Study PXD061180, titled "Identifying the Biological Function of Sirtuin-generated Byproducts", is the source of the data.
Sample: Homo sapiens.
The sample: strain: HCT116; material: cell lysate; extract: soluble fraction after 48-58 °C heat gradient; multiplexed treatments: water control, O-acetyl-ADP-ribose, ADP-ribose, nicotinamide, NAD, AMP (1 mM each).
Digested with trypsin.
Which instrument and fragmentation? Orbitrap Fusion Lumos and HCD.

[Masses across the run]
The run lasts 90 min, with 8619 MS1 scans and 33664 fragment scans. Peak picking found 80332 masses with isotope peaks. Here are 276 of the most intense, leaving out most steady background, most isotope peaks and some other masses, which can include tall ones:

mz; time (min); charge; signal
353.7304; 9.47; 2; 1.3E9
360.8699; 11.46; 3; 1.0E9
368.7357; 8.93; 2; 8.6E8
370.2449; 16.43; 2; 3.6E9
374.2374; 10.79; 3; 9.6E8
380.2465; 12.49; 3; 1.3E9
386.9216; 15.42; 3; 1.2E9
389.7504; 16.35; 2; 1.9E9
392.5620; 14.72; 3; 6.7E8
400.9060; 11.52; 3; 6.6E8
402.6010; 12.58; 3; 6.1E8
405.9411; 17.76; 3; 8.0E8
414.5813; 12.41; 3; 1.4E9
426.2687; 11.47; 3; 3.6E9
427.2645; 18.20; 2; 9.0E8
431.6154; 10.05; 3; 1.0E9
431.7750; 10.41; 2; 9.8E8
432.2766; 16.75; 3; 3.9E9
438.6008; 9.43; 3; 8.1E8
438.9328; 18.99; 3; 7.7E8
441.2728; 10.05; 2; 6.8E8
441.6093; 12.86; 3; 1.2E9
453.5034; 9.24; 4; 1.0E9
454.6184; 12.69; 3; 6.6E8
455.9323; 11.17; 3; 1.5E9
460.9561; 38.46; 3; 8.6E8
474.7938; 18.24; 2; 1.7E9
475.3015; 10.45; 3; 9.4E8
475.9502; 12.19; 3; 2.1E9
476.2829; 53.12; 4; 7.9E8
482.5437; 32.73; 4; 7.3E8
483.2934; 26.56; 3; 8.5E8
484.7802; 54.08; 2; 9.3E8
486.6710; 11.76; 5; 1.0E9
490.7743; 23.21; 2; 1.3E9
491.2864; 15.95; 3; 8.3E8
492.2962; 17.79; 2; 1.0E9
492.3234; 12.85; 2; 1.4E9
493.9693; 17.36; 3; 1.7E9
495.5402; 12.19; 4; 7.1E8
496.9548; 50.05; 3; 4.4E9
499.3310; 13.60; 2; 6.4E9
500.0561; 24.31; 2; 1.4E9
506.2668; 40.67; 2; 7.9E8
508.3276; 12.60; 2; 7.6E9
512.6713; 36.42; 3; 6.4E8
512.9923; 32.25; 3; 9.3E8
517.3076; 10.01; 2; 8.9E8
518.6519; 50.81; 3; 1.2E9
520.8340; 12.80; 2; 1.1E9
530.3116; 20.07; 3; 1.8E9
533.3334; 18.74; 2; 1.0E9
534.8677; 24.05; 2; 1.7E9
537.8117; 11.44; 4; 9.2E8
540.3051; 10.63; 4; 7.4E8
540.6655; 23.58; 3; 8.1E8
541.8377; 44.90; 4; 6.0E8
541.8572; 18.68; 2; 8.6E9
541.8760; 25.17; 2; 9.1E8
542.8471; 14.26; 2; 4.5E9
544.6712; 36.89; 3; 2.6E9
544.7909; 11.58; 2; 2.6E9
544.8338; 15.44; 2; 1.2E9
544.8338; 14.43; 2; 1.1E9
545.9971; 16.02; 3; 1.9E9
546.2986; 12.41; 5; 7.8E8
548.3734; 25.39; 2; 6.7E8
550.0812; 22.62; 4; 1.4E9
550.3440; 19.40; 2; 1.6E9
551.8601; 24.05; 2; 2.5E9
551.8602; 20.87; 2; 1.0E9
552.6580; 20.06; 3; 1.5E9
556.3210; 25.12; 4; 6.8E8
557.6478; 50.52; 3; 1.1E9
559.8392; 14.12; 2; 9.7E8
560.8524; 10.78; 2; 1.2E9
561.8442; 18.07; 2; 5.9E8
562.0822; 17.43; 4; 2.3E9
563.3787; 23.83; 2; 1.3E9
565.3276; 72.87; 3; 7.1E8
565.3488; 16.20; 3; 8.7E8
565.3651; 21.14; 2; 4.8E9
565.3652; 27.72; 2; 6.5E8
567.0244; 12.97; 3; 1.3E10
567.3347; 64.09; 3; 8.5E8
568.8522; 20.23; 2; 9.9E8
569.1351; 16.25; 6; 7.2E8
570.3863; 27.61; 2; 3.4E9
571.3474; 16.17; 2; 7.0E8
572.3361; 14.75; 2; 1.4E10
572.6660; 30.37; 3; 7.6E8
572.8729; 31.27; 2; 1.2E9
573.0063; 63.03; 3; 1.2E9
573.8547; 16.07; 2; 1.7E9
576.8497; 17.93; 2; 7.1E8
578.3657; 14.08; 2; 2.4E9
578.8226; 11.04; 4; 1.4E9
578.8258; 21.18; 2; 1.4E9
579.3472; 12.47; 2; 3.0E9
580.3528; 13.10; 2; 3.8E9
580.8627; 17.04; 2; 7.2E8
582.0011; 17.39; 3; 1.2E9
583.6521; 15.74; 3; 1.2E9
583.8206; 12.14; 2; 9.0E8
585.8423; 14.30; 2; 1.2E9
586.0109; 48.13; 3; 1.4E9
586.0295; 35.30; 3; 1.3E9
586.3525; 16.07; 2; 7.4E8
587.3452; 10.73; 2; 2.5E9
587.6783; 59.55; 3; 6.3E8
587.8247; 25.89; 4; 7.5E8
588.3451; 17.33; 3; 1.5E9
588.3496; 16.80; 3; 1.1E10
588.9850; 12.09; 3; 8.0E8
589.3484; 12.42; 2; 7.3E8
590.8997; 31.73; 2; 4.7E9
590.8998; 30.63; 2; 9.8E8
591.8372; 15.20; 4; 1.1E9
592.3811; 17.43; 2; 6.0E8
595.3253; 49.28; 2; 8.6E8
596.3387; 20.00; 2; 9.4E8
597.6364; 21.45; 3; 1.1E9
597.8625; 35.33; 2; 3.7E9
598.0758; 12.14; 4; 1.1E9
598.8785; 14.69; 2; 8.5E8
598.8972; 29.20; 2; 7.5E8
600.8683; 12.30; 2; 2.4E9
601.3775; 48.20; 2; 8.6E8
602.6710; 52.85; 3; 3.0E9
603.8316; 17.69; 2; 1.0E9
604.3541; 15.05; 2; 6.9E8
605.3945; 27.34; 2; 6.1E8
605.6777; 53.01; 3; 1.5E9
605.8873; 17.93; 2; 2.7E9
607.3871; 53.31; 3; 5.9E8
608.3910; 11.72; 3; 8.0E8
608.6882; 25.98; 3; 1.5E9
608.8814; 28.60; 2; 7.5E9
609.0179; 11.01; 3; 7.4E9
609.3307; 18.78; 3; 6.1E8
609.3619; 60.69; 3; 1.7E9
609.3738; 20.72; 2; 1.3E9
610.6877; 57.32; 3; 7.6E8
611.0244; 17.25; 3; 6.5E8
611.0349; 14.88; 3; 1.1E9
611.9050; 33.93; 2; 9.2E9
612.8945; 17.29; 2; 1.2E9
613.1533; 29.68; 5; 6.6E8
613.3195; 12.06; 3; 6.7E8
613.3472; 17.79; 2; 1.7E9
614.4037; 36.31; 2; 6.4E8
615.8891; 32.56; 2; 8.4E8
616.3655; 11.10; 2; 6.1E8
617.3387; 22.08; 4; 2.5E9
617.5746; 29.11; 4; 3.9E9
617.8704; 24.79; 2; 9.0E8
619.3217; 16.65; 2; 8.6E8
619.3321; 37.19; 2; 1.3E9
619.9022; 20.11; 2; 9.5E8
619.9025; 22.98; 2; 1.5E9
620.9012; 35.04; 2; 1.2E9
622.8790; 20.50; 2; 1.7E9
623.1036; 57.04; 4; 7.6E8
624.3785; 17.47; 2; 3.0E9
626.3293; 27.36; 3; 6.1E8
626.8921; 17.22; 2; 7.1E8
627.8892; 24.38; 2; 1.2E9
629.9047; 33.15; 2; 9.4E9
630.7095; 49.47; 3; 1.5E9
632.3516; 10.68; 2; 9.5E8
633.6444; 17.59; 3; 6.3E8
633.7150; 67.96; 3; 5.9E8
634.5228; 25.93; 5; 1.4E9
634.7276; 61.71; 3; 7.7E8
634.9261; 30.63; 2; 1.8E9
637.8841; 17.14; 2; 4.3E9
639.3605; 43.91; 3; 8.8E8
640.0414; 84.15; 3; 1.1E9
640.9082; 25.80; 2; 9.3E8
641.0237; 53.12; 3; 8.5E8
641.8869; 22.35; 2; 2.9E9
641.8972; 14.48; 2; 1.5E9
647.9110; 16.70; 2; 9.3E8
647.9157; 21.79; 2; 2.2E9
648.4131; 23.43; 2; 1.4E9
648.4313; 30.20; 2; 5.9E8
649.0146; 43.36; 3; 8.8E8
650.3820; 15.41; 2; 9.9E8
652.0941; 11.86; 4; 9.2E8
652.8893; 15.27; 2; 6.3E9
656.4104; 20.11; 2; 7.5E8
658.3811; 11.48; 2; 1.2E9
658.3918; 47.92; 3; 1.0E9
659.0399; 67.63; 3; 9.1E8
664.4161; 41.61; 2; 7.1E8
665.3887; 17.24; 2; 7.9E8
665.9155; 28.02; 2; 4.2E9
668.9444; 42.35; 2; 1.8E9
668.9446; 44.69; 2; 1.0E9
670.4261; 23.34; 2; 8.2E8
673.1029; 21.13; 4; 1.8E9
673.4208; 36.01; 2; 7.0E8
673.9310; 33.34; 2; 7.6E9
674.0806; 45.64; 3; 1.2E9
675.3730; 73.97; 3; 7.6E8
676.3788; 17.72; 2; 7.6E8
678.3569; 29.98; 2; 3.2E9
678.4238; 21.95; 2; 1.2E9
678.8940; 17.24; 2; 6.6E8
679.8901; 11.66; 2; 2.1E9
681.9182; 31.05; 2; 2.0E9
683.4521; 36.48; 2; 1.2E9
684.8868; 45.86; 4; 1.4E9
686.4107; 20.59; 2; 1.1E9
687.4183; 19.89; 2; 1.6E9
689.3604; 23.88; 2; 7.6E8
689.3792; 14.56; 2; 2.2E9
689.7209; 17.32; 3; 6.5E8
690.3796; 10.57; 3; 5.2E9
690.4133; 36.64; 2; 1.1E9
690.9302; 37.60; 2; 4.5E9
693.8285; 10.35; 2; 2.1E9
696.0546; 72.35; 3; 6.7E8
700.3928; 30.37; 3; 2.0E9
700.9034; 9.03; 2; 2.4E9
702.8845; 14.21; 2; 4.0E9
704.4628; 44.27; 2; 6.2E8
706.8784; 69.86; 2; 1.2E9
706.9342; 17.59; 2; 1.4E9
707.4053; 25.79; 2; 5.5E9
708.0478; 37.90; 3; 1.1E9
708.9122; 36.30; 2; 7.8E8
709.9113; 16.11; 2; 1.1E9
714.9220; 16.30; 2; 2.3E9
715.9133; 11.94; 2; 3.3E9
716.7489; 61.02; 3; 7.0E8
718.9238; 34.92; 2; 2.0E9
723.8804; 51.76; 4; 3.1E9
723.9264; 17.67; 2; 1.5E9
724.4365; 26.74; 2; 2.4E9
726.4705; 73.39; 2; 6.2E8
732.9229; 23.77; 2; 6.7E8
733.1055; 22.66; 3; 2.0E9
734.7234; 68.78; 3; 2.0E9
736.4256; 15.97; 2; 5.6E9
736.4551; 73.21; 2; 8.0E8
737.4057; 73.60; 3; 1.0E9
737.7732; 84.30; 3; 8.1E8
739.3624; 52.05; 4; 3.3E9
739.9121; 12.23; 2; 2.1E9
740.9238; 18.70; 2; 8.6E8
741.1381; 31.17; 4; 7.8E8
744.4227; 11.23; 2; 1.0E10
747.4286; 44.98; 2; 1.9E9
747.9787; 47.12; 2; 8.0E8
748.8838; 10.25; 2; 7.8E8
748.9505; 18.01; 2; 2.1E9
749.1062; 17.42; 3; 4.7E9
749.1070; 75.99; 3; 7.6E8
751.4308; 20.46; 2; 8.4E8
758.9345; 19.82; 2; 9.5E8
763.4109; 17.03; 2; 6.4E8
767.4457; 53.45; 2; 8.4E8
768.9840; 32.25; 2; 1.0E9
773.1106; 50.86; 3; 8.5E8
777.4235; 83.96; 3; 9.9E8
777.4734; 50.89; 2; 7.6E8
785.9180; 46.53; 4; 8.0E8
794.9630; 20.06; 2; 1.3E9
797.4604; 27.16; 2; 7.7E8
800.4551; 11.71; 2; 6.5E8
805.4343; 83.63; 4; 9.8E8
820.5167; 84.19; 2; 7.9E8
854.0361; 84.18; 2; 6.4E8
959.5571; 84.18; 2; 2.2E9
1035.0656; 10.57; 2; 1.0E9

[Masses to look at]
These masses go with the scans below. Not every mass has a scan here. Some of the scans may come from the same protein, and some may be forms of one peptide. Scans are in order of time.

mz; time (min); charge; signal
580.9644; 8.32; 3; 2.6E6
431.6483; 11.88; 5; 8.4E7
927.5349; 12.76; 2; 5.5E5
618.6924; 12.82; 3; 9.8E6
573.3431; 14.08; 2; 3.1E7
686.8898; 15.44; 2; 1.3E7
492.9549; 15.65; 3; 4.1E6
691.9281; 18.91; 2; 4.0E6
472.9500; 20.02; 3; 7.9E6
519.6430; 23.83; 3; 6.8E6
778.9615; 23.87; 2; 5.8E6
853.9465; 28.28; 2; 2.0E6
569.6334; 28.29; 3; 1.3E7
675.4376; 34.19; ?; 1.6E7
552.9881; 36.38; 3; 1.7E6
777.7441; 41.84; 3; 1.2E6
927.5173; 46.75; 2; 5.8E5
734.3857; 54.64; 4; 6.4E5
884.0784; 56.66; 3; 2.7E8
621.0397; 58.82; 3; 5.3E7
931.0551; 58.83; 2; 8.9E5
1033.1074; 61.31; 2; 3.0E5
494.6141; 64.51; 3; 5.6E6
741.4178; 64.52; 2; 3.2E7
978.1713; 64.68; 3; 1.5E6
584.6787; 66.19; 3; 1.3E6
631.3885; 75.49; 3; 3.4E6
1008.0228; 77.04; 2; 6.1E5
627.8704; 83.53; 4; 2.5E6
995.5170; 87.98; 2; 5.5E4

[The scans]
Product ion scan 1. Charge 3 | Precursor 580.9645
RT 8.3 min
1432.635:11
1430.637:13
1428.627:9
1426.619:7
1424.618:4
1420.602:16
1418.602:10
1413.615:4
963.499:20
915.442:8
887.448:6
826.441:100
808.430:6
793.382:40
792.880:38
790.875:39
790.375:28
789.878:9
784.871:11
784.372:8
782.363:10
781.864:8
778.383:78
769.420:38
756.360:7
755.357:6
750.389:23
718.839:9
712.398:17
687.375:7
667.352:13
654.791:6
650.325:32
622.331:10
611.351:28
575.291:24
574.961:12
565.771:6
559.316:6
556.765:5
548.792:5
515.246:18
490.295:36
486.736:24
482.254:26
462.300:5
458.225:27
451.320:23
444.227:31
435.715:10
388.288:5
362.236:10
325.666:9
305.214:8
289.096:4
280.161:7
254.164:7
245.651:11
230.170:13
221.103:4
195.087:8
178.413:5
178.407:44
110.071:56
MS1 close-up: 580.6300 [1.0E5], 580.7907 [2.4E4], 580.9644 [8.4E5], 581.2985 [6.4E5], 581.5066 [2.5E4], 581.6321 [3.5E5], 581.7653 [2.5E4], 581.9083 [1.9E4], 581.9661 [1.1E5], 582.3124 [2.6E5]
Likeliest peptide: (tmtpro)-GQC(cam)QHGGTC(cam)K(tmtpro) - confident
Annotated peaks: y1 at 451.32; y2 at 611.35; y3 at 712.40; y4 at 769.42; y5 at 826.44; y6 at 963.50; y6^2+ at 482.25; b1 at 362.24; b2 at 490.30; b3 at 650.33; b4 at 778.38; b5 at 915.44; b5^2+ at 458.23; b6^2+ at 486.74; b7^2+ at 515.25; b8^2+ at 565.77; y5-18 at 808.43; b8-18^2+ at 556.77; a2 at 462.30; a3 at 622.33; a4 at 750.39; a5 at 887.45; precursor-18^3+ at 574.96; precursor-17^3+ at 575.29; int. HG at 195.09; int. QC(cam) at 289.10; immonium H at 110.07; whole tag at 305.21

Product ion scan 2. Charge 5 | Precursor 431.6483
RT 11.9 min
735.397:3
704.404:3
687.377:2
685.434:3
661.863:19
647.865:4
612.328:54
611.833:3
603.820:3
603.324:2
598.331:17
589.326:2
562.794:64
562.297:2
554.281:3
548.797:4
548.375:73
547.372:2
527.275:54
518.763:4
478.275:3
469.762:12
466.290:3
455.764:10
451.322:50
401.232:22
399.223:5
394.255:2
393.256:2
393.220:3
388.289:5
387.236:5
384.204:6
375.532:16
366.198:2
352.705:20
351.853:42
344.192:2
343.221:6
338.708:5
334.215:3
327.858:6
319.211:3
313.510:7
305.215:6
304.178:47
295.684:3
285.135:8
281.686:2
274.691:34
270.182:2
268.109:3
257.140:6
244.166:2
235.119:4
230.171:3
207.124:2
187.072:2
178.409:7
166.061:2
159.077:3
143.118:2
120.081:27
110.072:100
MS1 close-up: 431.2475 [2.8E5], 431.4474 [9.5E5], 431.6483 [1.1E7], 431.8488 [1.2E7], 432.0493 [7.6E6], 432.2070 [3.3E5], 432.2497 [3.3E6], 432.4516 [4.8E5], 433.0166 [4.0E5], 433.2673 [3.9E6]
Likeliest peptide: (tmtpro)-RENPHDAVVFHPK(tmtpro) - confident
Annotated peaks: y1 at 451.32; y2 at 548.38; y2^2+ at 274.69; y3 at 685.43; y3^2+ at 343.22; y5^2+ at 466.29; b2^2+ at 295.68; b3 at 704.40; b3^2+ at 352.71; b4^2+ at 401.23; b5^2+ at 469.76; b5^3+ at 313.51; b6^2+ at 527.28; b6^3+ at 351.85; b7^2+ at 562.79; b7^3+ at 375.53; b8^2+ at 612.33; b9^2+ at 661.86; b10^2+ at 735.40; b3-17 at 687.38; b3-17^2+ at 344.19; b6-17^2+ at 518.76; b7-17^2+ at 554.28; b8-18^2+ at 603.32; b8-17^2+ at 603.82; int. DA-28 at 159.08; int. DA at 187.07; int. PH-28 at 207.12; int. PH at 235.12; int. FH-28 at 257.14; int. AVV at 270.18; int. FH at 285.14; int. VFH at 384.20; immonium H at 110.07; immonium F at 120.08; whole tag at 305.22

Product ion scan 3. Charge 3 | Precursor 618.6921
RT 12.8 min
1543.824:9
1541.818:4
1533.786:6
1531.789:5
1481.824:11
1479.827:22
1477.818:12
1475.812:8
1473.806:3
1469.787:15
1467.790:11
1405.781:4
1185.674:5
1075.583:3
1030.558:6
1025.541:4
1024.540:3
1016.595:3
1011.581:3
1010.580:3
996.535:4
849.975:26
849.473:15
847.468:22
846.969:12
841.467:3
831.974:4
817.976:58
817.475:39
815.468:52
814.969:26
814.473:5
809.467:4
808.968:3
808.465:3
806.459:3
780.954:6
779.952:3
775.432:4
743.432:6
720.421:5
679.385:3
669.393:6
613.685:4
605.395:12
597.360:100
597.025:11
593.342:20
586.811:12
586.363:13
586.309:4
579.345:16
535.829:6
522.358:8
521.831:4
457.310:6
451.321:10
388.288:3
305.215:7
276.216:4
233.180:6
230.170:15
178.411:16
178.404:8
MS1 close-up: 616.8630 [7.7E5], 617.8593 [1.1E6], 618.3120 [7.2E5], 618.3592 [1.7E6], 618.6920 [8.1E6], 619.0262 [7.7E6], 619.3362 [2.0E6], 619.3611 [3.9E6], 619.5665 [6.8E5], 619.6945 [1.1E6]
Likeliest peptide: (tmtpro)-GK(tmtpro)FEDM(ox)AK(tmtpro) - fairly confident
Annotated peaks: y1 at 451.32; y2 at 522.36; y3 at 669.39; b4^2+ at 535.83; b5 at 1185.67; b5^2+ at 593.34; y3-64 at 605.40; y4-64 at 720.42; y6-64 at 996.54; y7-17 at 1475.81; precursor-64^3+ at 597.36; whole tag at 305.22

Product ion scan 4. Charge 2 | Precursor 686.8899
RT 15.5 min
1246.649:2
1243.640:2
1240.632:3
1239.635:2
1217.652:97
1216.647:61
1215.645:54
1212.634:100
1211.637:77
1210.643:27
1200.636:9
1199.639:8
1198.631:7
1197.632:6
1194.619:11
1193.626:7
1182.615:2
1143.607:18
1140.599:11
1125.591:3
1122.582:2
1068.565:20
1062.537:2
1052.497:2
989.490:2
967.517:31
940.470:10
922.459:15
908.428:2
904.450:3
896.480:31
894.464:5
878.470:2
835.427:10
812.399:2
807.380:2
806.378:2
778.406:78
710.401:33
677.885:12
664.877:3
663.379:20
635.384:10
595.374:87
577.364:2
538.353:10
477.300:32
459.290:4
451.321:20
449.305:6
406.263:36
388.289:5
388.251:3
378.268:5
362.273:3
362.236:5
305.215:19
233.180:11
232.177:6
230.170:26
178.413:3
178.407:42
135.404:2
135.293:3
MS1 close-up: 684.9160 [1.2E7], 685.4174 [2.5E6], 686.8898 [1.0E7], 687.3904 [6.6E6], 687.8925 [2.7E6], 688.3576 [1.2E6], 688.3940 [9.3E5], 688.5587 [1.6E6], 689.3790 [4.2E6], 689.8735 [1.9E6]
Likeliest peptide: (tmtpro)-TAWDGSK(tmtpro) - confident
Annotated peaks: y1 at 451.32; y2 at 538.35; y3 at 595.37; y4 at 710.40; y5 at 896.48; y6 at 967.52; b1 at 406.26; b2 at 477.30; b3 at 663.38; b4 at 778.41; b5 at 835.43; b6 at 922.46; y3-18 at 577.36; y5-18 at 878.47; b2-18 at 459.29; b6-18 at 904.45; a1 at 378.27; a2 at 449.31; a3 at 635.38; a6 at 894.46; precursor-18^2+ at 677.89; whole tag at 305.22

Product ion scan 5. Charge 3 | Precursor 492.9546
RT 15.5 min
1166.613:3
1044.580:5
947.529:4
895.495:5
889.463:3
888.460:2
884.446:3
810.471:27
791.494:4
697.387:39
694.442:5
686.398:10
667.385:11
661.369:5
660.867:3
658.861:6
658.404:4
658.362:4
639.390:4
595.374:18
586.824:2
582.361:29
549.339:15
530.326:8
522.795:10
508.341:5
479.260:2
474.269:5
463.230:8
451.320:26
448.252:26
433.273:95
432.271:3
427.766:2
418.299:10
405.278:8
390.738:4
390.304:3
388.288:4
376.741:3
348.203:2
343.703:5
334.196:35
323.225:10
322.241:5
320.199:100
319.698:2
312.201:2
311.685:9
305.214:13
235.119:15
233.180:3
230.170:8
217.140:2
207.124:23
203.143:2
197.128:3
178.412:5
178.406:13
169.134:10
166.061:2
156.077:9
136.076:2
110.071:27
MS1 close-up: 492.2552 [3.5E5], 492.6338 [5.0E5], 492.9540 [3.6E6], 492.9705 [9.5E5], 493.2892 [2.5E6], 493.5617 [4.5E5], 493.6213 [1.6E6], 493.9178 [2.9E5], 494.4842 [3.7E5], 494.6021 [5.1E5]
Likeliest peptide: (tmtpro)-QPHLDMK(tmtpro) - confident
Annotated peaks: y1 at 451.32; y2 at 582.36; y3 at 697.39; y4 at 810.47; y5 at 947.53; y5^2+ at 474.27; y6 at 1044.58; y6^2+ at 522.80; b1 at 433.27; b2 at 530.33; b3 at 667.39; b3^2+ at 334.20; b4^2+ at 390.74; b5 at 895.50; b5^2+ at 448.25; a1 at 405.28; a3 at 639.39; int. PH-28 at 207.12; int. PH at 235.12; int. PHL at 348.20; int. PHLD at 463.23; immonium H at 110.07; whole tag at 305.21

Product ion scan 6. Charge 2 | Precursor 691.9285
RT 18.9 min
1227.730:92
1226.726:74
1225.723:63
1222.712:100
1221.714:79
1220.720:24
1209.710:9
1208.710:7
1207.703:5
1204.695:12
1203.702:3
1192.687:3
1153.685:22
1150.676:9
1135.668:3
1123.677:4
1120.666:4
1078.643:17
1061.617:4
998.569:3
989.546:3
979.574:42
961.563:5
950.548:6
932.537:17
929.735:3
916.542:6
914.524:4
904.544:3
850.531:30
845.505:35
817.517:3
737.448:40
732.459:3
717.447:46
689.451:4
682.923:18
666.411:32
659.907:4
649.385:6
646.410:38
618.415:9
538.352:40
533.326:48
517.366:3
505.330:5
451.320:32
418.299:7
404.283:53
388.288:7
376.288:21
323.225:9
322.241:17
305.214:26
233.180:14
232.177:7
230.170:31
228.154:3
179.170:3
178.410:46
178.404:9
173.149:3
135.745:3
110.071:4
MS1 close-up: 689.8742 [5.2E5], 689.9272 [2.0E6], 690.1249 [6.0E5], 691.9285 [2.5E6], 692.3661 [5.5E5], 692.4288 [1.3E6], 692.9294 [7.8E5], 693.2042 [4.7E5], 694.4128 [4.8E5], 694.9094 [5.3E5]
Likeliest peptide: (tmtpro)-VELAQSK(tmtpro) - confident
Annotated peaks: y1 at 451.32; y2 at 538.35; y3 at 666.41; y4 at 737.45; y5 at 850.53; y6 at 979.57; b1 at 404.28; b2 at 533.33; b3 at 646.41; b4 at 717.45; b5 at 845.51; b6 at 932.54; y3-17 at 649.39; y6-18 at 961.56; b6-18 at 914.52; a1 at 376.29; a2 at 505.33; a3 at 618.42; a4 at 689.45; a6 at 904.54; precursor-18^2+ at 682.92; whole tag at 305.21

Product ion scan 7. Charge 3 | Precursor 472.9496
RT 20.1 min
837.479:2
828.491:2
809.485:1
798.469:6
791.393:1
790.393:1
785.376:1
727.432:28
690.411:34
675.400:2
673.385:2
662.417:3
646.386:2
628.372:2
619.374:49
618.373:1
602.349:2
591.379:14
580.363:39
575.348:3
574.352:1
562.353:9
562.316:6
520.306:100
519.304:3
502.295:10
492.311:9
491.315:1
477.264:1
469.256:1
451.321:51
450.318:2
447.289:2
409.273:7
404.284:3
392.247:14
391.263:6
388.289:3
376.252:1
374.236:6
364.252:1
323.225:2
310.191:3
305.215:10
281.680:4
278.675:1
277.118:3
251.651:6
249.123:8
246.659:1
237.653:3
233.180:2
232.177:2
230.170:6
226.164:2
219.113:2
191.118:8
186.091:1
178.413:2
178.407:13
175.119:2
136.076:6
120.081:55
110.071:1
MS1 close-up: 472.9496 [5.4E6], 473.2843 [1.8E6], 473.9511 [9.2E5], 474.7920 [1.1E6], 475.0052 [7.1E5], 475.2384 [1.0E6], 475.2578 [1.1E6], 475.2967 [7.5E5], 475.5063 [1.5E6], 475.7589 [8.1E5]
Likeliest peptide: (tmtpro)-SQVAFEK(tmtpro) - confident
Annotated peaks: y1 at 451.32; y1^2+ at 226.16; y2 at 580.36; y3 at 727.43; y4 at 798.47; b1 at 392.25; b2 at 520.31; b3 at 619.37; b4 at 690.41; b5 at 837.48; y2-18 at 562.35; y2-18^2+ at 281.68; b2-18 at 502.30; b3-17 at 602.35; b4-17 at 673.39; a1 at 364.25; a2 at 492.31; a3 at 591.38; a4 at 662.42; a5 at 809.49; int. AF-28 at 191.12; int. AF at 219.11; int. FE-28 at 249.12; int. FE at 277.12; immonium F at 120.08; whole tag at 305.22

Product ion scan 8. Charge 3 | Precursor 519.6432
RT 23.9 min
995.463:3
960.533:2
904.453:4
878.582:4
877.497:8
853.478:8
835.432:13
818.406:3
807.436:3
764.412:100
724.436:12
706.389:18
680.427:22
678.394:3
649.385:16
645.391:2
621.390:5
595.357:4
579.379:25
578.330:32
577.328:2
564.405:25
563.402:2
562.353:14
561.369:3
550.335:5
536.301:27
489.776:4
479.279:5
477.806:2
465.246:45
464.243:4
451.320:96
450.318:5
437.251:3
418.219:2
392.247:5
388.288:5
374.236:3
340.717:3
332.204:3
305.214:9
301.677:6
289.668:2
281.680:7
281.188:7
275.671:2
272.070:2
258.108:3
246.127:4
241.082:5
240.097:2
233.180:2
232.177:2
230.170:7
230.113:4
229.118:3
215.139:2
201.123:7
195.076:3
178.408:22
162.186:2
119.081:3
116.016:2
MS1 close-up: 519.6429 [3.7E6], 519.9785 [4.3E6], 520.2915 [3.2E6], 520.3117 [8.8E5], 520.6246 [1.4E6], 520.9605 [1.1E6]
Likeliest peptide: (tmtpro)-SSGLDITQK(tmtpro) - confident
Annotated peaks: y1 at 451.32; y2 at 579.38; y3 at 680.43; y3^2+ at 340.72; b1 at 392.25; b2 at 479.28; b3 at 536.30; b4 at 649.39; b5 at 764.41; b6 at 877.50; y2-18 at 561.37; y2-17 at 562.35; y2-17^2+ at 281.68; y3-17^2+ at 332.20; b7-18 at 960.53; a4 at 621.39; int. LD-28 at 201.12; int. IT at 215.14; int. LD at 229.12; int. TQ at 230.11; whole tag at 305.21

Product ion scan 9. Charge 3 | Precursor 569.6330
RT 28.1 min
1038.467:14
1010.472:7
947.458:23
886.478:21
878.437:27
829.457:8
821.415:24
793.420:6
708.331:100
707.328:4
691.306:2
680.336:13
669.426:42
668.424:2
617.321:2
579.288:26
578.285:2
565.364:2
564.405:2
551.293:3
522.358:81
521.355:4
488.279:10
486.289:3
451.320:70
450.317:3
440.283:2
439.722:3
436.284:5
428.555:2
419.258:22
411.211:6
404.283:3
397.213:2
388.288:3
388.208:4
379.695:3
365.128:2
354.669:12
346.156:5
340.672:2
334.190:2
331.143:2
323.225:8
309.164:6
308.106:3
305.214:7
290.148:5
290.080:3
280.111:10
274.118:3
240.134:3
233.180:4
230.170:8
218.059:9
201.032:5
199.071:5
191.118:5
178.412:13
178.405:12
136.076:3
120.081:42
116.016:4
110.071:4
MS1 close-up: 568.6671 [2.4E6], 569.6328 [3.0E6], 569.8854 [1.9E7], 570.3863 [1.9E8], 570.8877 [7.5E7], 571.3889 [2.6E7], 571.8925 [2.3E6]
Likeliest peptide: (tmtpro)-NC(cam)EIGC(cam)FAK(tmtpro) - confident
Annotated peaks: y1 at 451.32; y2 at 522.36; y3 at 669.43; y4 at 829.46; y5 at 886.48; b1 at 419.26; b2 at 579.29; b3 at 708.33; b4 at 821.42; b5 at 878.44; b6 at 1038.47; b3-17 at 691.31; a2 at 551.29; a3 at 680.34; a4 at 793.42; a6 at 1010.47; int. GC(cam) at 218.06; int. C(cam)F-28 at 280.11; int. C(cam)E at 290.08; int. C(cam)F at 308.11; int. IGC(cam) at 331.14; int. GC(cam)F at 365.13; immonium F at 120.08; whole tag at 305.21

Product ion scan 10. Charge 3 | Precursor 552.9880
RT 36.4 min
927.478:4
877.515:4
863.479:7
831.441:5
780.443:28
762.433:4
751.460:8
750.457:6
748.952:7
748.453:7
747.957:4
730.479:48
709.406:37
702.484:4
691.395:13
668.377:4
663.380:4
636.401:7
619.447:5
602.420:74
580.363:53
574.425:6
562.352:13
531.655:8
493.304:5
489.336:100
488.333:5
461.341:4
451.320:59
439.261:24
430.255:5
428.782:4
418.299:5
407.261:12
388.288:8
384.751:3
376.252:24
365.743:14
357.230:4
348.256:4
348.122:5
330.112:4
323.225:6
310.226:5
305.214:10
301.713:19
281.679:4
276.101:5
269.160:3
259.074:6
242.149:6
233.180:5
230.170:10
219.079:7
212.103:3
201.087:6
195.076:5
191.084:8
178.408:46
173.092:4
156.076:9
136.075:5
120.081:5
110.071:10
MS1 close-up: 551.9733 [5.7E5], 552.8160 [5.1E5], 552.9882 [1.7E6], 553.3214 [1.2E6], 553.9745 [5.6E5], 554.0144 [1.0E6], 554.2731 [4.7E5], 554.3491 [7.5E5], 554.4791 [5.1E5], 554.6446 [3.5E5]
Likeliest peptide: (tmtpro)-ALLQM(ox)AEEK(tmtpro) - confident
Annotated peaks: y1 at 451.32; y2 at 580.36; y3 at 709.41; y4 at 780.44; y5 at 927.48; b1 at 376.25; b2 at 489.34; b3 at 602.42; b4 at 730.48; b5 at 877.52; y2-18 at 562.35; y2-18^2+ at 281.68; y3-18 at 691.40; y4-18 at 762.43; y5-64 at 863.48; a1 at 348.26; a2 at 461.34; a3 at 574.43; a4 at 702.48; precursor-64^3+ at 531.66; int. AE-28 at 173.09; int. M(ox)A-28 at 191.08; int. AE at 201.09; int. M(ox)A at 219.08; int. LQ at 242.15; int. QM(ox) at 276.10; int. M(ox)AE-18 at 330.11; int. M(ox)AE at 348.12; whole tag at 305.21

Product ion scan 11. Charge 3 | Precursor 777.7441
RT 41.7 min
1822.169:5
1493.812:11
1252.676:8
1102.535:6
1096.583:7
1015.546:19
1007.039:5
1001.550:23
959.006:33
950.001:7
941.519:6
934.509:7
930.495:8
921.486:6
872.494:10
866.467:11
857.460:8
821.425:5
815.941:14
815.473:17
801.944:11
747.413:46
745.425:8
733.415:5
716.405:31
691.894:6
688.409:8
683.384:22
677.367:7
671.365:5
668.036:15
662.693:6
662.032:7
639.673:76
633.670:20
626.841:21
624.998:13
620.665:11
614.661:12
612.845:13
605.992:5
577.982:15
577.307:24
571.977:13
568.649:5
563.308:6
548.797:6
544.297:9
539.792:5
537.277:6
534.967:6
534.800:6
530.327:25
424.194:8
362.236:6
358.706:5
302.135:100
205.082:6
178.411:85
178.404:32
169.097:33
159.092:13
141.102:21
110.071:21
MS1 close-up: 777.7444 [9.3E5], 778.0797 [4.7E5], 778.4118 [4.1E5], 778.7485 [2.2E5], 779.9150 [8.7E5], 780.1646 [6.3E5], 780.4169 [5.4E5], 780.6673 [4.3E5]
Likeliest peptide: (tmtpro)-GPAWVGSHGVLQHTQGLPAD - confident
Annotated peaks: y2 at 205.08; y3 at 302.14; b1 at 362.24; b3 at 530.33; b4 at 716.41; b5 at 815.47; b6 at 872.49; b8 at 1096.58; b8^2+ at 548.80; b9^2+ at 577.31; b10 at 1252.68; b10^2+ at 626.84; b11^2+ at 683.38; b12 at 1493.81; b12^2+ at 747.41; b13^2+ at 815.94; b14^2+ at 866.47; b15^2+ at 930.50; b16^2+ at 959.01; b17^2+ at 1015.55; b7-18 at 941.52; b8-18^2+ at 539.79; b14-18^2+ at 857.46; b15-18^2+ at 921.49; b16-18^2+ at 950.00; b17-17^2+ at 1007.04; a4 at 688.41; int. PA-28 at 141.10; int. PA at 169.10; int. HTQG at 424.19; immonium H at 110.07; immonium W at 159.09

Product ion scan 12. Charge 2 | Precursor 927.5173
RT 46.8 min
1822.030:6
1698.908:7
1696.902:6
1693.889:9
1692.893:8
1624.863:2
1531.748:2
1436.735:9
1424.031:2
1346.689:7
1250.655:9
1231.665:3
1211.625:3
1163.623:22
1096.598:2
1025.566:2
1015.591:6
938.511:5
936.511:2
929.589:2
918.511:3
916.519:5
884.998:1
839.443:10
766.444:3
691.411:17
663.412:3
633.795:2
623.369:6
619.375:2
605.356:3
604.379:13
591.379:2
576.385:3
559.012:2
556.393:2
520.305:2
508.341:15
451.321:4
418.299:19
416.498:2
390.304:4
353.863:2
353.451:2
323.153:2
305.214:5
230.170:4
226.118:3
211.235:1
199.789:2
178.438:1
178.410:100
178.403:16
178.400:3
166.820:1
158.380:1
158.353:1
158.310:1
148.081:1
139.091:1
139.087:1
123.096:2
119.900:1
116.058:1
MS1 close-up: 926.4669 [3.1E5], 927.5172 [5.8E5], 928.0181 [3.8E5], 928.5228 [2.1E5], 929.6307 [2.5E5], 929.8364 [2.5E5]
Likeliest peptide: (tmtpro)-LWSPQVSEDGK(tmtpro) - confident
Annotated peaks: y1 at 451.32; y2 at 508.34; y3 at 623.37; y5 at 839.44; y6 at 938.51; y8 at 1163.62; y9 at 1250.66; y10 at 1436.74; b1 at 418.30; b2 at 604.38; b3 at 691.41; b5 at 916.52; b6 at 1015.59; b8 at 1231.67; b9 at 1346.69; y3-18 at 605.36; a1 at 390.30; a2 at 576.39; a3 at 663.41; precursor-18^2+ at 918.51; int. PQ at 226.12; whole tag at 305.21

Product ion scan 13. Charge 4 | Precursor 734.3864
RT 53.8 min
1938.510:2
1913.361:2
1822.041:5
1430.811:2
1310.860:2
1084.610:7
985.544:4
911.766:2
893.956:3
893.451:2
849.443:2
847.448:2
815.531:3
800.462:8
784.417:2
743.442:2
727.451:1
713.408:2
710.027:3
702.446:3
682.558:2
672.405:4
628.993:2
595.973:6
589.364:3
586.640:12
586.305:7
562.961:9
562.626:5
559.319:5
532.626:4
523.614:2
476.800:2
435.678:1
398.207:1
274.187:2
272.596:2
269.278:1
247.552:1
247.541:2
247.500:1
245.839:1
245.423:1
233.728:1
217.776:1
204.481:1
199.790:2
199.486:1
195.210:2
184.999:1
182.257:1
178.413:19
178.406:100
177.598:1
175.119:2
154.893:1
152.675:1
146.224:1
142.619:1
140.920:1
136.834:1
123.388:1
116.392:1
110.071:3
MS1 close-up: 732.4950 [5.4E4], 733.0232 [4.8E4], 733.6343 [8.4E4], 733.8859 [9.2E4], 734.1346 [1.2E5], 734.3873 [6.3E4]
Likeliest peptide: (tmtpro)-VGQILHPEEC(cam)M(ox)YAVGQGALGVEVR at M+2 - fairly confident
Annotated peaks: y1 at 175.12; y2 at 274.19; y5 at 559.32; y6 at 672.41; y7 at 743.44; y8 at 800.46; y10 at 985.54; y11 at 1084.61; b3 at 589.36; b4 at 702.45; b5 at 815.53; b6^2+ at 476.80; immonium H at 110.07

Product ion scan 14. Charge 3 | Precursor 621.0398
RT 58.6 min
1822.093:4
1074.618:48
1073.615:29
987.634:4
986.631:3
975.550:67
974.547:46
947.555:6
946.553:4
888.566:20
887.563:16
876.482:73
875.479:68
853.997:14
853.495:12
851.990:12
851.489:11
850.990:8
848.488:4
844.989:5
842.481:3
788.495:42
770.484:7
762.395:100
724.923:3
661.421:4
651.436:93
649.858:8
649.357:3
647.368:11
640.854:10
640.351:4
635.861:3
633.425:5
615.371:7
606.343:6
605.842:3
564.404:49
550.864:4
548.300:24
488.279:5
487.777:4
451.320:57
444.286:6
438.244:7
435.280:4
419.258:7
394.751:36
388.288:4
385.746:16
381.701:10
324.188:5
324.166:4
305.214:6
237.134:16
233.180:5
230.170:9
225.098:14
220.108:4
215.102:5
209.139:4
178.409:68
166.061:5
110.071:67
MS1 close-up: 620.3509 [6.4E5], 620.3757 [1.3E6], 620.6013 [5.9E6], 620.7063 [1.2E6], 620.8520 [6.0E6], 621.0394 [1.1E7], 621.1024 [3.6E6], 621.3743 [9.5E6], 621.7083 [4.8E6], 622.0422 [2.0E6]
Likeliest peptide: (tmtpro)-NEVDLVVHSLK(tmtpro) - confident
Annotated peaks: y1 at 451.32; y2 at 564.40; y3 at 651.44; y4 at 788.50; y4^2+ at 394.75; y5 at 887.56; y5^2+ at 444.29; y6 at 986.63; b1 at 419.26; b2 at 548.30; b3 at 647.37; b4 at 762.40; b5 at 875.48; b6 at 974.55; b7 at 1073.62; b8^2+ at 605.84; b9^2+ at 649.36; y3-18 at 633.43; y4-18 at 770.48; y4-18^2+ at 385.75; y5-18^2+ at 435.28; b9-18^2+ at 640.35; a6 at 946.55; int. VH-28 at 209.14; int. VD at 215.10; int. HS at 225.10; int. VH at 237.13; int. VHS at 324.17; immonium H at 110.07; whole tag at 305.21; b5 isotope at 876.48; y6 isotope at 987.63

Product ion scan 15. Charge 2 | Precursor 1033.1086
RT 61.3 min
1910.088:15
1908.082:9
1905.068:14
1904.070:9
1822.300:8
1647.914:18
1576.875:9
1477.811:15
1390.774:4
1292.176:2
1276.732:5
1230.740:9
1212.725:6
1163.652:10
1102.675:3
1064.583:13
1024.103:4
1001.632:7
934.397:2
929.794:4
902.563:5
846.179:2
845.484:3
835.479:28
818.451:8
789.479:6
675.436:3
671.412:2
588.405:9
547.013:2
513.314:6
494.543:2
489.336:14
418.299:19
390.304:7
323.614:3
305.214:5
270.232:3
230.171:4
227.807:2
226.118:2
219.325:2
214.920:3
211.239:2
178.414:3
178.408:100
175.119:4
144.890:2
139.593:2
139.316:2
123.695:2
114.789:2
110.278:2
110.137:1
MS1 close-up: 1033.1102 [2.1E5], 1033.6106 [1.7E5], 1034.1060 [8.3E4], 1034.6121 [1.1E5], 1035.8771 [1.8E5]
Likeliest peptide: (tmtpro)-IAVSNIVTQPPQPGAIR - confident
Annotated peaks: y1 at 175.12; y5 at 513.31; y8 at 835.48; y10 at 1064.58; y11 at 1163.65; y12 at 1276.73; y13 at 1390.77; y14 at 1477.81; y15 at 1576.88; y16 at 1647.91; b1 at 418.30; b2 at 489.34; b3 at 588.41; b4 at 675.44; b5 at 789.48; b6 at 902.56; b7 at 1001.63; b8 at 1102.68; b9 at 1230.74; y8-17 at 818.45; b9-18 at 1212.73; a1 at 390.30; precursor-18^2+ at 1024.10; int. QP at 226.12; whole tag at 305.21

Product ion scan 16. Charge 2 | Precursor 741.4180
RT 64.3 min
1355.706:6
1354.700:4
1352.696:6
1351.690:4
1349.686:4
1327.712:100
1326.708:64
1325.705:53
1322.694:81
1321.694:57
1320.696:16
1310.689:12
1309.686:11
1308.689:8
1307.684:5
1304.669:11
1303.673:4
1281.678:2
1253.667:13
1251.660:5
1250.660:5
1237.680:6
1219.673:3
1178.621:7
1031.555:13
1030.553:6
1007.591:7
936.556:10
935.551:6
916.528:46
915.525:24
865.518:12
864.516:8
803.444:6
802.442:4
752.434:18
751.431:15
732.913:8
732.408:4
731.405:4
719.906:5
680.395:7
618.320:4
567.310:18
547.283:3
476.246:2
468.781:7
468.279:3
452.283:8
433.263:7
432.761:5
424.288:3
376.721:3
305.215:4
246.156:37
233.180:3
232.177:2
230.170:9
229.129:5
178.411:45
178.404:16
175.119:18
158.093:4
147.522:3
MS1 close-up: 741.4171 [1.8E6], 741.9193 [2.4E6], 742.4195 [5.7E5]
Likeliest peptide: (tmtpro)-FDLALAATEAR - confident
Annotated peaks: y1 at 175.12; y2 at 246.16; y4 at 476.25; y5 at 547.28; y6 at 618.32; y7 at 731.41; y8 at 802.44; y9 at 915.53; y10 at 1030.55; b1 at 452.28; b2 at 567.31; b3 at 680.40; b4 at 751.43; b5 at 864.52; b6 at 935.55; y1-17 at 158.09; y2-17 at 229.13; a1 at 424.29; precursor-18^2+ at 732.41; whole tag at 305.22

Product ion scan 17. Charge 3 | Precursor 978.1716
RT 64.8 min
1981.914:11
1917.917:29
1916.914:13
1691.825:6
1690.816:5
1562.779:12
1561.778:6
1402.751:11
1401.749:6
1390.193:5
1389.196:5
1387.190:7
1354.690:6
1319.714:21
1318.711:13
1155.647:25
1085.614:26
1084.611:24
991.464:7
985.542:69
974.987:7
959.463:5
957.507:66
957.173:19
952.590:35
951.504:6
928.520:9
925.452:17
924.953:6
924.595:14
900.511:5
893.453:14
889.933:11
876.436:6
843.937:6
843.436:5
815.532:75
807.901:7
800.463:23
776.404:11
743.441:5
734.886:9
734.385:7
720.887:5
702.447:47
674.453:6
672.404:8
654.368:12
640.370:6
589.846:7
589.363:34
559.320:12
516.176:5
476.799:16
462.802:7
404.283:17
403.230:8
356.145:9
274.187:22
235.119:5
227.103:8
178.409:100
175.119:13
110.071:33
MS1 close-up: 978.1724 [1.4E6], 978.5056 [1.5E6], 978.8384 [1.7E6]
Likeliest peptide: (tmtpro)-VGQILHPEEC(cam)M(ox)YAVGQGALGVEVR - confident
Annotated peaks: y1 at 175.12; y2 at 274.19; y3 at 403.23; y5 at 559.32; y6 at 672.40; y7 at 743.44; y8 at 800.46; y9 at 928.52; y10 at 985.54; y11 at 1084.61; y12 at 1155.65; y13 at 1318.71; b1 at 404.28; b3 at 589.36; b4 at 702.45; b5 at 815.53; b6 at 952.59; b6^2+ at 476.80; b8^2+ at 589.85; b9^2+ at 654.37; b10^2+ at 734.39; b11^2+ at 807.90; b13^2+ at 924.95; y14-64 at 1401.75; y15-64 at 1561.78; y16-64 at 1690.82; y18-64 at 1916.91; a4 at 674.45; a6 at 924.60; int. PE at 227.10; int. HP at 235.12; int. PEE at 356.15; int. PEEC(cam) at 516.18; immonium H at 110.07; b10^2+ isotope at 734.89; y11 isotope at 1085.61; y13 isotope at 1319.71; y16-64 isotope at 1691.83; y18-64 isotope at 1917.92

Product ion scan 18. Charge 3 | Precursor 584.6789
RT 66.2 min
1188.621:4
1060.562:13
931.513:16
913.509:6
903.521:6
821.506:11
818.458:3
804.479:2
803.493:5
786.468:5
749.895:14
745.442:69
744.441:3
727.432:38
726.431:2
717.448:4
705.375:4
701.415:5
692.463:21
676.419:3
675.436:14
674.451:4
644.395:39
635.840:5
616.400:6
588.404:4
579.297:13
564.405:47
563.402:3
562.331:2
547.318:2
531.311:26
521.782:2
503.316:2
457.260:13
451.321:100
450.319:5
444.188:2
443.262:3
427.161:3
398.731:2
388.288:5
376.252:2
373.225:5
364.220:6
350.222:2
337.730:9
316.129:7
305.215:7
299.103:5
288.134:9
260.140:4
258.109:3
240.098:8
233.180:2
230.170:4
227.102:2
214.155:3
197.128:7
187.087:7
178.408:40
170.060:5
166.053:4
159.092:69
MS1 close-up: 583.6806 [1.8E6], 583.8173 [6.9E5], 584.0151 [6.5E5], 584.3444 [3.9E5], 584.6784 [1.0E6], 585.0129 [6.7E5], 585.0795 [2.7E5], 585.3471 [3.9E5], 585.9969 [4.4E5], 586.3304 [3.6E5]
Likeliest peptide: (tmtpro)-PELTWEQLK(tmtpro) - confident
Annotated peaks: y1 at 451.32; y2 at 564.41; y3 at 692.46; y4 at 821.51; b2 at 531.31; b3 at 644.40; b4 at 745.44; b6 at 1060.56; b7 at 1188.62; y3-18 at 674.45; y3-17 at 675.44; y4-18 at 803.49; y4-17 at 804.48; b4-18 at 727.43; b5-18 at 913.51; a2 at 503.32; a3 at 616.40; a4 at 717.45; int. EQ-18 at 240.10; int. EQ at 258.11; int. TW-28 at 260.14; int. TW at 288.13; int. WE at 316.13; int. WEQ at 444.19; immonium W at 159.09; whole tag at 305.22

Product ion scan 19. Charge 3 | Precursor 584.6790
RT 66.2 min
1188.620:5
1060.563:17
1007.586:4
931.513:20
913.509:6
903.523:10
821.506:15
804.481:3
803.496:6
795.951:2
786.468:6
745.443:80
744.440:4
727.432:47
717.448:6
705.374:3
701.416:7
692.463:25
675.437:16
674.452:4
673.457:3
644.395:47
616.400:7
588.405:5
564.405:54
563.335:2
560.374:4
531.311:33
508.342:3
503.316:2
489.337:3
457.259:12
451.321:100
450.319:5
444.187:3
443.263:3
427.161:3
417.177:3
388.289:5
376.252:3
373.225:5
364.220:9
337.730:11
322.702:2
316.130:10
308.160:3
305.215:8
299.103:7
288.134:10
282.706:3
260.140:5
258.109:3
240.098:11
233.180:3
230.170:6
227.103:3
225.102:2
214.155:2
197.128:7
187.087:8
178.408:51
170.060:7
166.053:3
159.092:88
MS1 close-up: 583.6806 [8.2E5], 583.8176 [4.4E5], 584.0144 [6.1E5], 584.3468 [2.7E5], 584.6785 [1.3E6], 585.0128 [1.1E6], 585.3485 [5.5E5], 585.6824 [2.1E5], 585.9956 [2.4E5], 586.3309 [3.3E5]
Same precursor as scan 18 and at about the same time. Shared peaks include scan 18's b3, b4, b6, b7, y1, y2, y3 and y4.
Likeliest peptide: (tmtpro)-PELTWEQLK(tmtpro) - confident
Annotated peaks: y1 at 451.32; y2 at 564.41; y2^2+ at 282.71; y3 at 692.46; y4 at 821.51; y5 at 1007.59; b2 at 531.31; b3 at 644.40; b4 at 745.44; b5 at 931.51; b6 at 1060.56; b7 at 1188.62; y3-18 at 674.45; y3-17 at 675.44; y4-18 at 803.50; y4-17 at 804.48; b4-18 at 727.43; b5-18 at 913.51; a2 at 503.32; a3 at 616.40; a4 at 717.45; a5 at 903.52; int. EQ-18 at 240.10; int. EQ at 258.11; int. TW-28 at 260.14; int. TW at 288.13; int. WE at 316.13; int. TWE at 417.18; int. WEQ at 444.19; immonium W at 159.09; whole tag at 305.22

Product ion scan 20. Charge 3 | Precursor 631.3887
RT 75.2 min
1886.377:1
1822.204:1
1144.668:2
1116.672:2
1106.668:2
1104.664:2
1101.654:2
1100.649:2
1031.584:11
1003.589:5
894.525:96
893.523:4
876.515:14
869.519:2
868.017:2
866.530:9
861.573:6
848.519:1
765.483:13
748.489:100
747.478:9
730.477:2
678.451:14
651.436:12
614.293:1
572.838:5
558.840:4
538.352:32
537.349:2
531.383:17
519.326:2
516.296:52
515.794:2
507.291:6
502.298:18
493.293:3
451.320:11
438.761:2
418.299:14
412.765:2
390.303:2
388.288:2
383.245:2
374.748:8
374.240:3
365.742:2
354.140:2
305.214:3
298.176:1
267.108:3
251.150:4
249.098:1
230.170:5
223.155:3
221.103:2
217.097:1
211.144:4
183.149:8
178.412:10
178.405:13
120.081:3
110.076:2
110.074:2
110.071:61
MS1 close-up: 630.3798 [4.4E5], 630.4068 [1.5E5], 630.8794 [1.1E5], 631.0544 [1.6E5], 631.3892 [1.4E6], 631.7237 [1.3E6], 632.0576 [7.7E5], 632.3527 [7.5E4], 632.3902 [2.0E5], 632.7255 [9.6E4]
Likeliest peptide: (tmtpro)-IIFSEHLPLSK(tmtpro) - confident
Annotated peaks: y1 at 451.32; y2 at 538.35; y3 at 651.44; y4 at 748.49; y4^2+ at 374.75; y5 at 861.57; b1 at 418.30; b2 at 531.38; b3 at 678.45; b4 at 765.48; b5 at 894.53; b6 at 1031.58; b6^2+ at 516.30; b7 at 1144.67; b7^2+ at 572.84; y4-18 at 730.48; y4-18^2+ at 365.74; b4-18 at 747.48; b5-18 at 876.52; b6-18^2+ at 507.29; a1 at 390.30; a5 at 866.53; a6 at 1003.59; a7 at 1116.67; int. LP-28 at 183.15; int. LP at 211.14; int. HL-28 at 223.16; int. EH-18 at 249.10; int. HL at 251.15; int. EH at 267.11; int. PLS at 298.18; int. SEH at 354.14; immonium H at 110.07; immonium F at 120.08; whole tag at 305.21

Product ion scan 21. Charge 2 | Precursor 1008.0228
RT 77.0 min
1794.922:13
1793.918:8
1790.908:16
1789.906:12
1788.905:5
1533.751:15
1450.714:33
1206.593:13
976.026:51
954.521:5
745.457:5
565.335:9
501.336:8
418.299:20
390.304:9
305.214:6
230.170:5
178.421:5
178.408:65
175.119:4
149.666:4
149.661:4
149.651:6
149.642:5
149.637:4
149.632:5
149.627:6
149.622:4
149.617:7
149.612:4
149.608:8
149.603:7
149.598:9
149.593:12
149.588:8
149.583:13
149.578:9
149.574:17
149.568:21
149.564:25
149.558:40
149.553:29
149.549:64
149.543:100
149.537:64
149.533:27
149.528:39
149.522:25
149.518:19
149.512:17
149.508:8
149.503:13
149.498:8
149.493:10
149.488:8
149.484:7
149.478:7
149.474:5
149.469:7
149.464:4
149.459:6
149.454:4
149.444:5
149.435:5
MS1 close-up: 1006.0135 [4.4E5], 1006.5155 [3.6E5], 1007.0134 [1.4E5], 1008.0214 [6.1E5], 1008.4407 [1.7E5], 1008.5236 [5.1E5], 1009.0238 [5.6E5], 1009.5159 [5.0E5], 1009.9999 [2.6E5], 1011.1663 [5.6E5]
Likeliest peptide: (tmtpro)-LM(ox)PFPVNYVGEC(cam)IR - tentative
Annotated peaks: y1 at 175.12; y10 at 1206.59; y12 at 1450.71; b1 at 418.30; b2 at 565.34; y13-64 at 1533.75; b2-64 at 501.34; b4-64 at 745.46; a1 at 390.30; precursor-64^2+ at 976.03; whole tag at 305.21

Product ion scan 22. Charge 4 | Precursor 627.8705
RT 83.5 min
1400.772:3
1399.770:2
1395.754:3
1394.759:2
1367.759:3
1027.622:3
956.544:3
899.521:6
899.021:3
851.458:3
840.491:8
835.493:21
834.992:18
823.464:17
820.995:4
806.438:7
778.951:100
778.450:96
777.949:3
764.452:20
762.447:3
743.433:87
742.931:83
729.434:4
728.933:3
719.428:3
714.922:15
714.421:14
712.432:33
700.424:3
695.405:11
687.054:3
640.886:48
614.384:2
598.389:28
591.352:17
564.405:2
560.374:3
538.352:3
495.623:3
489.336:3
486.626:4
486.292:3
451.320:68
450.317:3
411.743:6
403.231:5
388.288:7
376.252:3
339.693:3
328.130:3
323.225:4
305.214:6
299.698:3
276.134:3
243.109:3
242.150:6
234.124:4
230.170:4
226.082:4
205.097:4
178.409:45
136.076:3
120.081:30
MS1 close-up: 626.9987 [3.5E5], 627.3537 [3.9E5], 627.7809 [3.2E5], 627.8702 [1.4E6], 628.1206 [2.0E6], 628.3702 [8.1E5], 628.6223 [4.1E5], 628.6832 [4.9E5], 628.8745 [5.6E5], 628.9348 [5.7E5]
Likeliest peptide: (tmtpro)-ALRPPTSPGVFGALQNFK(tmtpro) - confident
Annotated peaks: y1 at 451.32; y2 at 598.39; y2^2+ at 299.70; y3 at 712.43; y4 at 840.49; b1 at 376.25; b2 at 489.34; b3^2+ at 323.23; b7 at 1027.62; b9^2+ at 591.35; b10^2+ at 640.89; b11^2+ at 714.42; b12^2+ at 742.93; b13^2+ at 778.45; b14^2+ at 834.99; b15^2+ at 899.02; y3-17 at 695.41; y4-17 at 823.46; y10-17 at 1367.76; int. FG at 205.10; int. LQ at 242.15; int. QN at 243.11; int. FGA at 276.13; immonium F at 120.08; whole tag at 305.21; b11^2+ isotope at 714.92; b12^2+ isotope at 743.43; b13^2+ isotope at 778.95; b14^2+ isotope at 835.49; b15^2+ isotope at 899.52

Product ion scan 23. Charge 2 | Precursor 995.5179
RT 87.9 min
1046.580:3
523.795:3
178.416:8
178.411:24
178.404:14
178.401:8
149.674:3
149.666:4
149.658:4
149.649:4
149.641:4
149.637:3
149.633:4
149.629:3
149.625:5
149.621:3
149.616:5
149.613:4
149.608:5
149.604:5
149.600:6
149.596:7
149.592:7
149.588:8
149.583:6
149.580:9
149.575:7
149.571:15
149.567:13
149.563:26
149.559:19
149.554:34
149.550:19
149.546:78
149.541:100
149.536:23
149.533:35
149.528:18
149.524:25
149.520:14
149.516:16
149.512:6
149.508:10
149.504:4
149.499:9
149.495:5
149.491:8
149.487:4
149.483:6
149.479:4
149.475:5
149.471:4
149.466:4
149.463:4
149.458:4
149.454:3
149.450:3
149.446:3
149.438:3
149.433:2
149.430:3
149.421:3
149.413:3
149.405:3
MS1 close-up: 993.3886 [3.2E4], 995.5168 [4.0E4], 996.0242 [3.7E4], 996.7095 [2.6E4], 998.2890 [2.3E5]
Likeliest peptide: (tmtpro)-QTVADQVLVGSYC(cam)VF - tentative
Annotated peaks: b7 at 1046.58

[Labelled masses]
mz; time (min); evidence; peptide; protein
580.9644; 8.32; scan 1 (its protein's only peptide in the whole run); (tmtpro)-GQC(cam)QHGGTC(cam)K(tmtpro); JAG2 (rests on one peptide)
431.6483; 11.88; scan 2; (tmtpro)-RENPHDAVVFHPK(tmtpro); HMBS
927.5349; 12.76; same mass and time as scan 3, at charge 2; (tmtpro)-GK(tmtpro)FEDM(ox)AK(tmtpro); HMGB1 (or a close relative)
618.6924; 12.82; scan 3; (tmtpro)-GK(tmtpro)FEDM(ox)AK(tmtpro); HMGB1 (or a close relative)
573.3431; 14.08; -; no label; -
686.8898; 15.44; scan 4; (tmtpro)-TAWDGSK(tmtpro); CAP2
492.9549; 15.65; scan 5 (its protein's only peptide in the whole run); (tmtpro)-QPHLDMK(tmtpro); PPIL3 (rests on one peptide)
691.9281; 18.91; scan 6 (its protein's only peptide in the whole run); (tmtpro)-VELAQSK(tmtpro); ZNF638 (rests on one peptide)
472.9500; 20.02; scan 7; (tmtpro)-SQVAFEK(tmtpro); NSF
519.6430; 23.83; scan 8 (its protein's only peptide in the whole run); (tmtpro)-SSGLDITQK(tmtpro); TXNRD3 (rests on one peptide)
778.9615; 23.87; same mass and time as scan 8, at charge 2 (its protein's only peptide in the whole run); (tmtpro)-SSGLDITQK(tmtpro); TXNRD3 (rests on one peptide)
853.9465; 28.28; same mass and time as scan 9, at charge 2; (tmtpro)-NC(cam)EIGC(cam)FAK(tmtpro); EIF6
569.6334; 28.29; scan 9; (tmtpro)-NC(cam)EIGC(cam)FAK(tmtpro); EIF6
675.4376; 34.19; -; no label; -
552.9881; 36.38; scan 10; (tmtpro)-ALLQM(ox)AEEK(tmtpro); TXLNG
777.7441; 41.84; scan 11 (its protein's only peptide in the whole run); (tmtpro)-GPAWVGSHGVLQHTQGLPAD; TRIP6 (rests on one peptide)
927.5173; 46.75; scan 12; (tmtpro)-LWSPQVSEDGK(tmtpro); PDLIM3
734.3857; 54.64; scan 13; (tmtpro)-VGQILHPEEC(cam)M(ox)YAVGQGALGVEVR at M+2; HMBS
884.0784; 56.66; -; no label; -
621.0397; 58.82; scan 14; (tmtpro)-NEVDLVVHSLK(tmtpro); HMBS
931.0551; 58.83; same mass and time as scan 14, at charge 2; (tmtpro)-NEVDLVVHSLK(tmtpro); HMBS
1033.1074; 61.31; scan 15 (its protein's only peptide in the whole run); (tmtpro)-IAVSNIVTQPPQPGAIR; TRAPPC8 (rests on one peptide)
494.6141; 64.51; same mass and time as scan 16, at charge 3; (tmtpro)-FDLALAATEAR; CTR9
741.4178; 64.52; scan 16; (tmtpro)-FDLALAATEAR; CTR9
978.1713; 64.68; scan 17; (tmtpro)-VGQILHPEEC(cam)M(ox)YAVGQGALGVEVR; HMBS
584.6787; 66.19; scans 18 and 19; (tmtpro)-PELTWEQLK(tmtpro); PITRM1
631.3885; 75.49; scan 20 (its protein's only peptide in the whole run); (tmtpro)-IIFSEHLPLSK(tmtpro); DIS3 (rests on one peptide)
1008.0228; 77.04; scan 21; (tmtpro)-LM(ox)PFPVNYVGEC(cam)IR (only a guess); PITRM1, if the peptide is right
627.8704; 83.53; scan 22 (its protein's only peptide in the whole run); (tmtpro)-ALRPPTSPGVFGALQNFK(tmtpro); PHF2 (rests on one peptide)
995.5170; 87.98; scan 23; (tmtpro)-QTVADQVLVGSYC(cam)VF (uncertain); EIF6, if the peptide is right

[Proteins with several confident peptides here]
- Scans 2, 13, 14 and 17: 3 peptides of Porphobilinogen deaminase (HMBS, P08397). These scans cover residues 88-98, 116-128 and 202-225 of its 361 residues.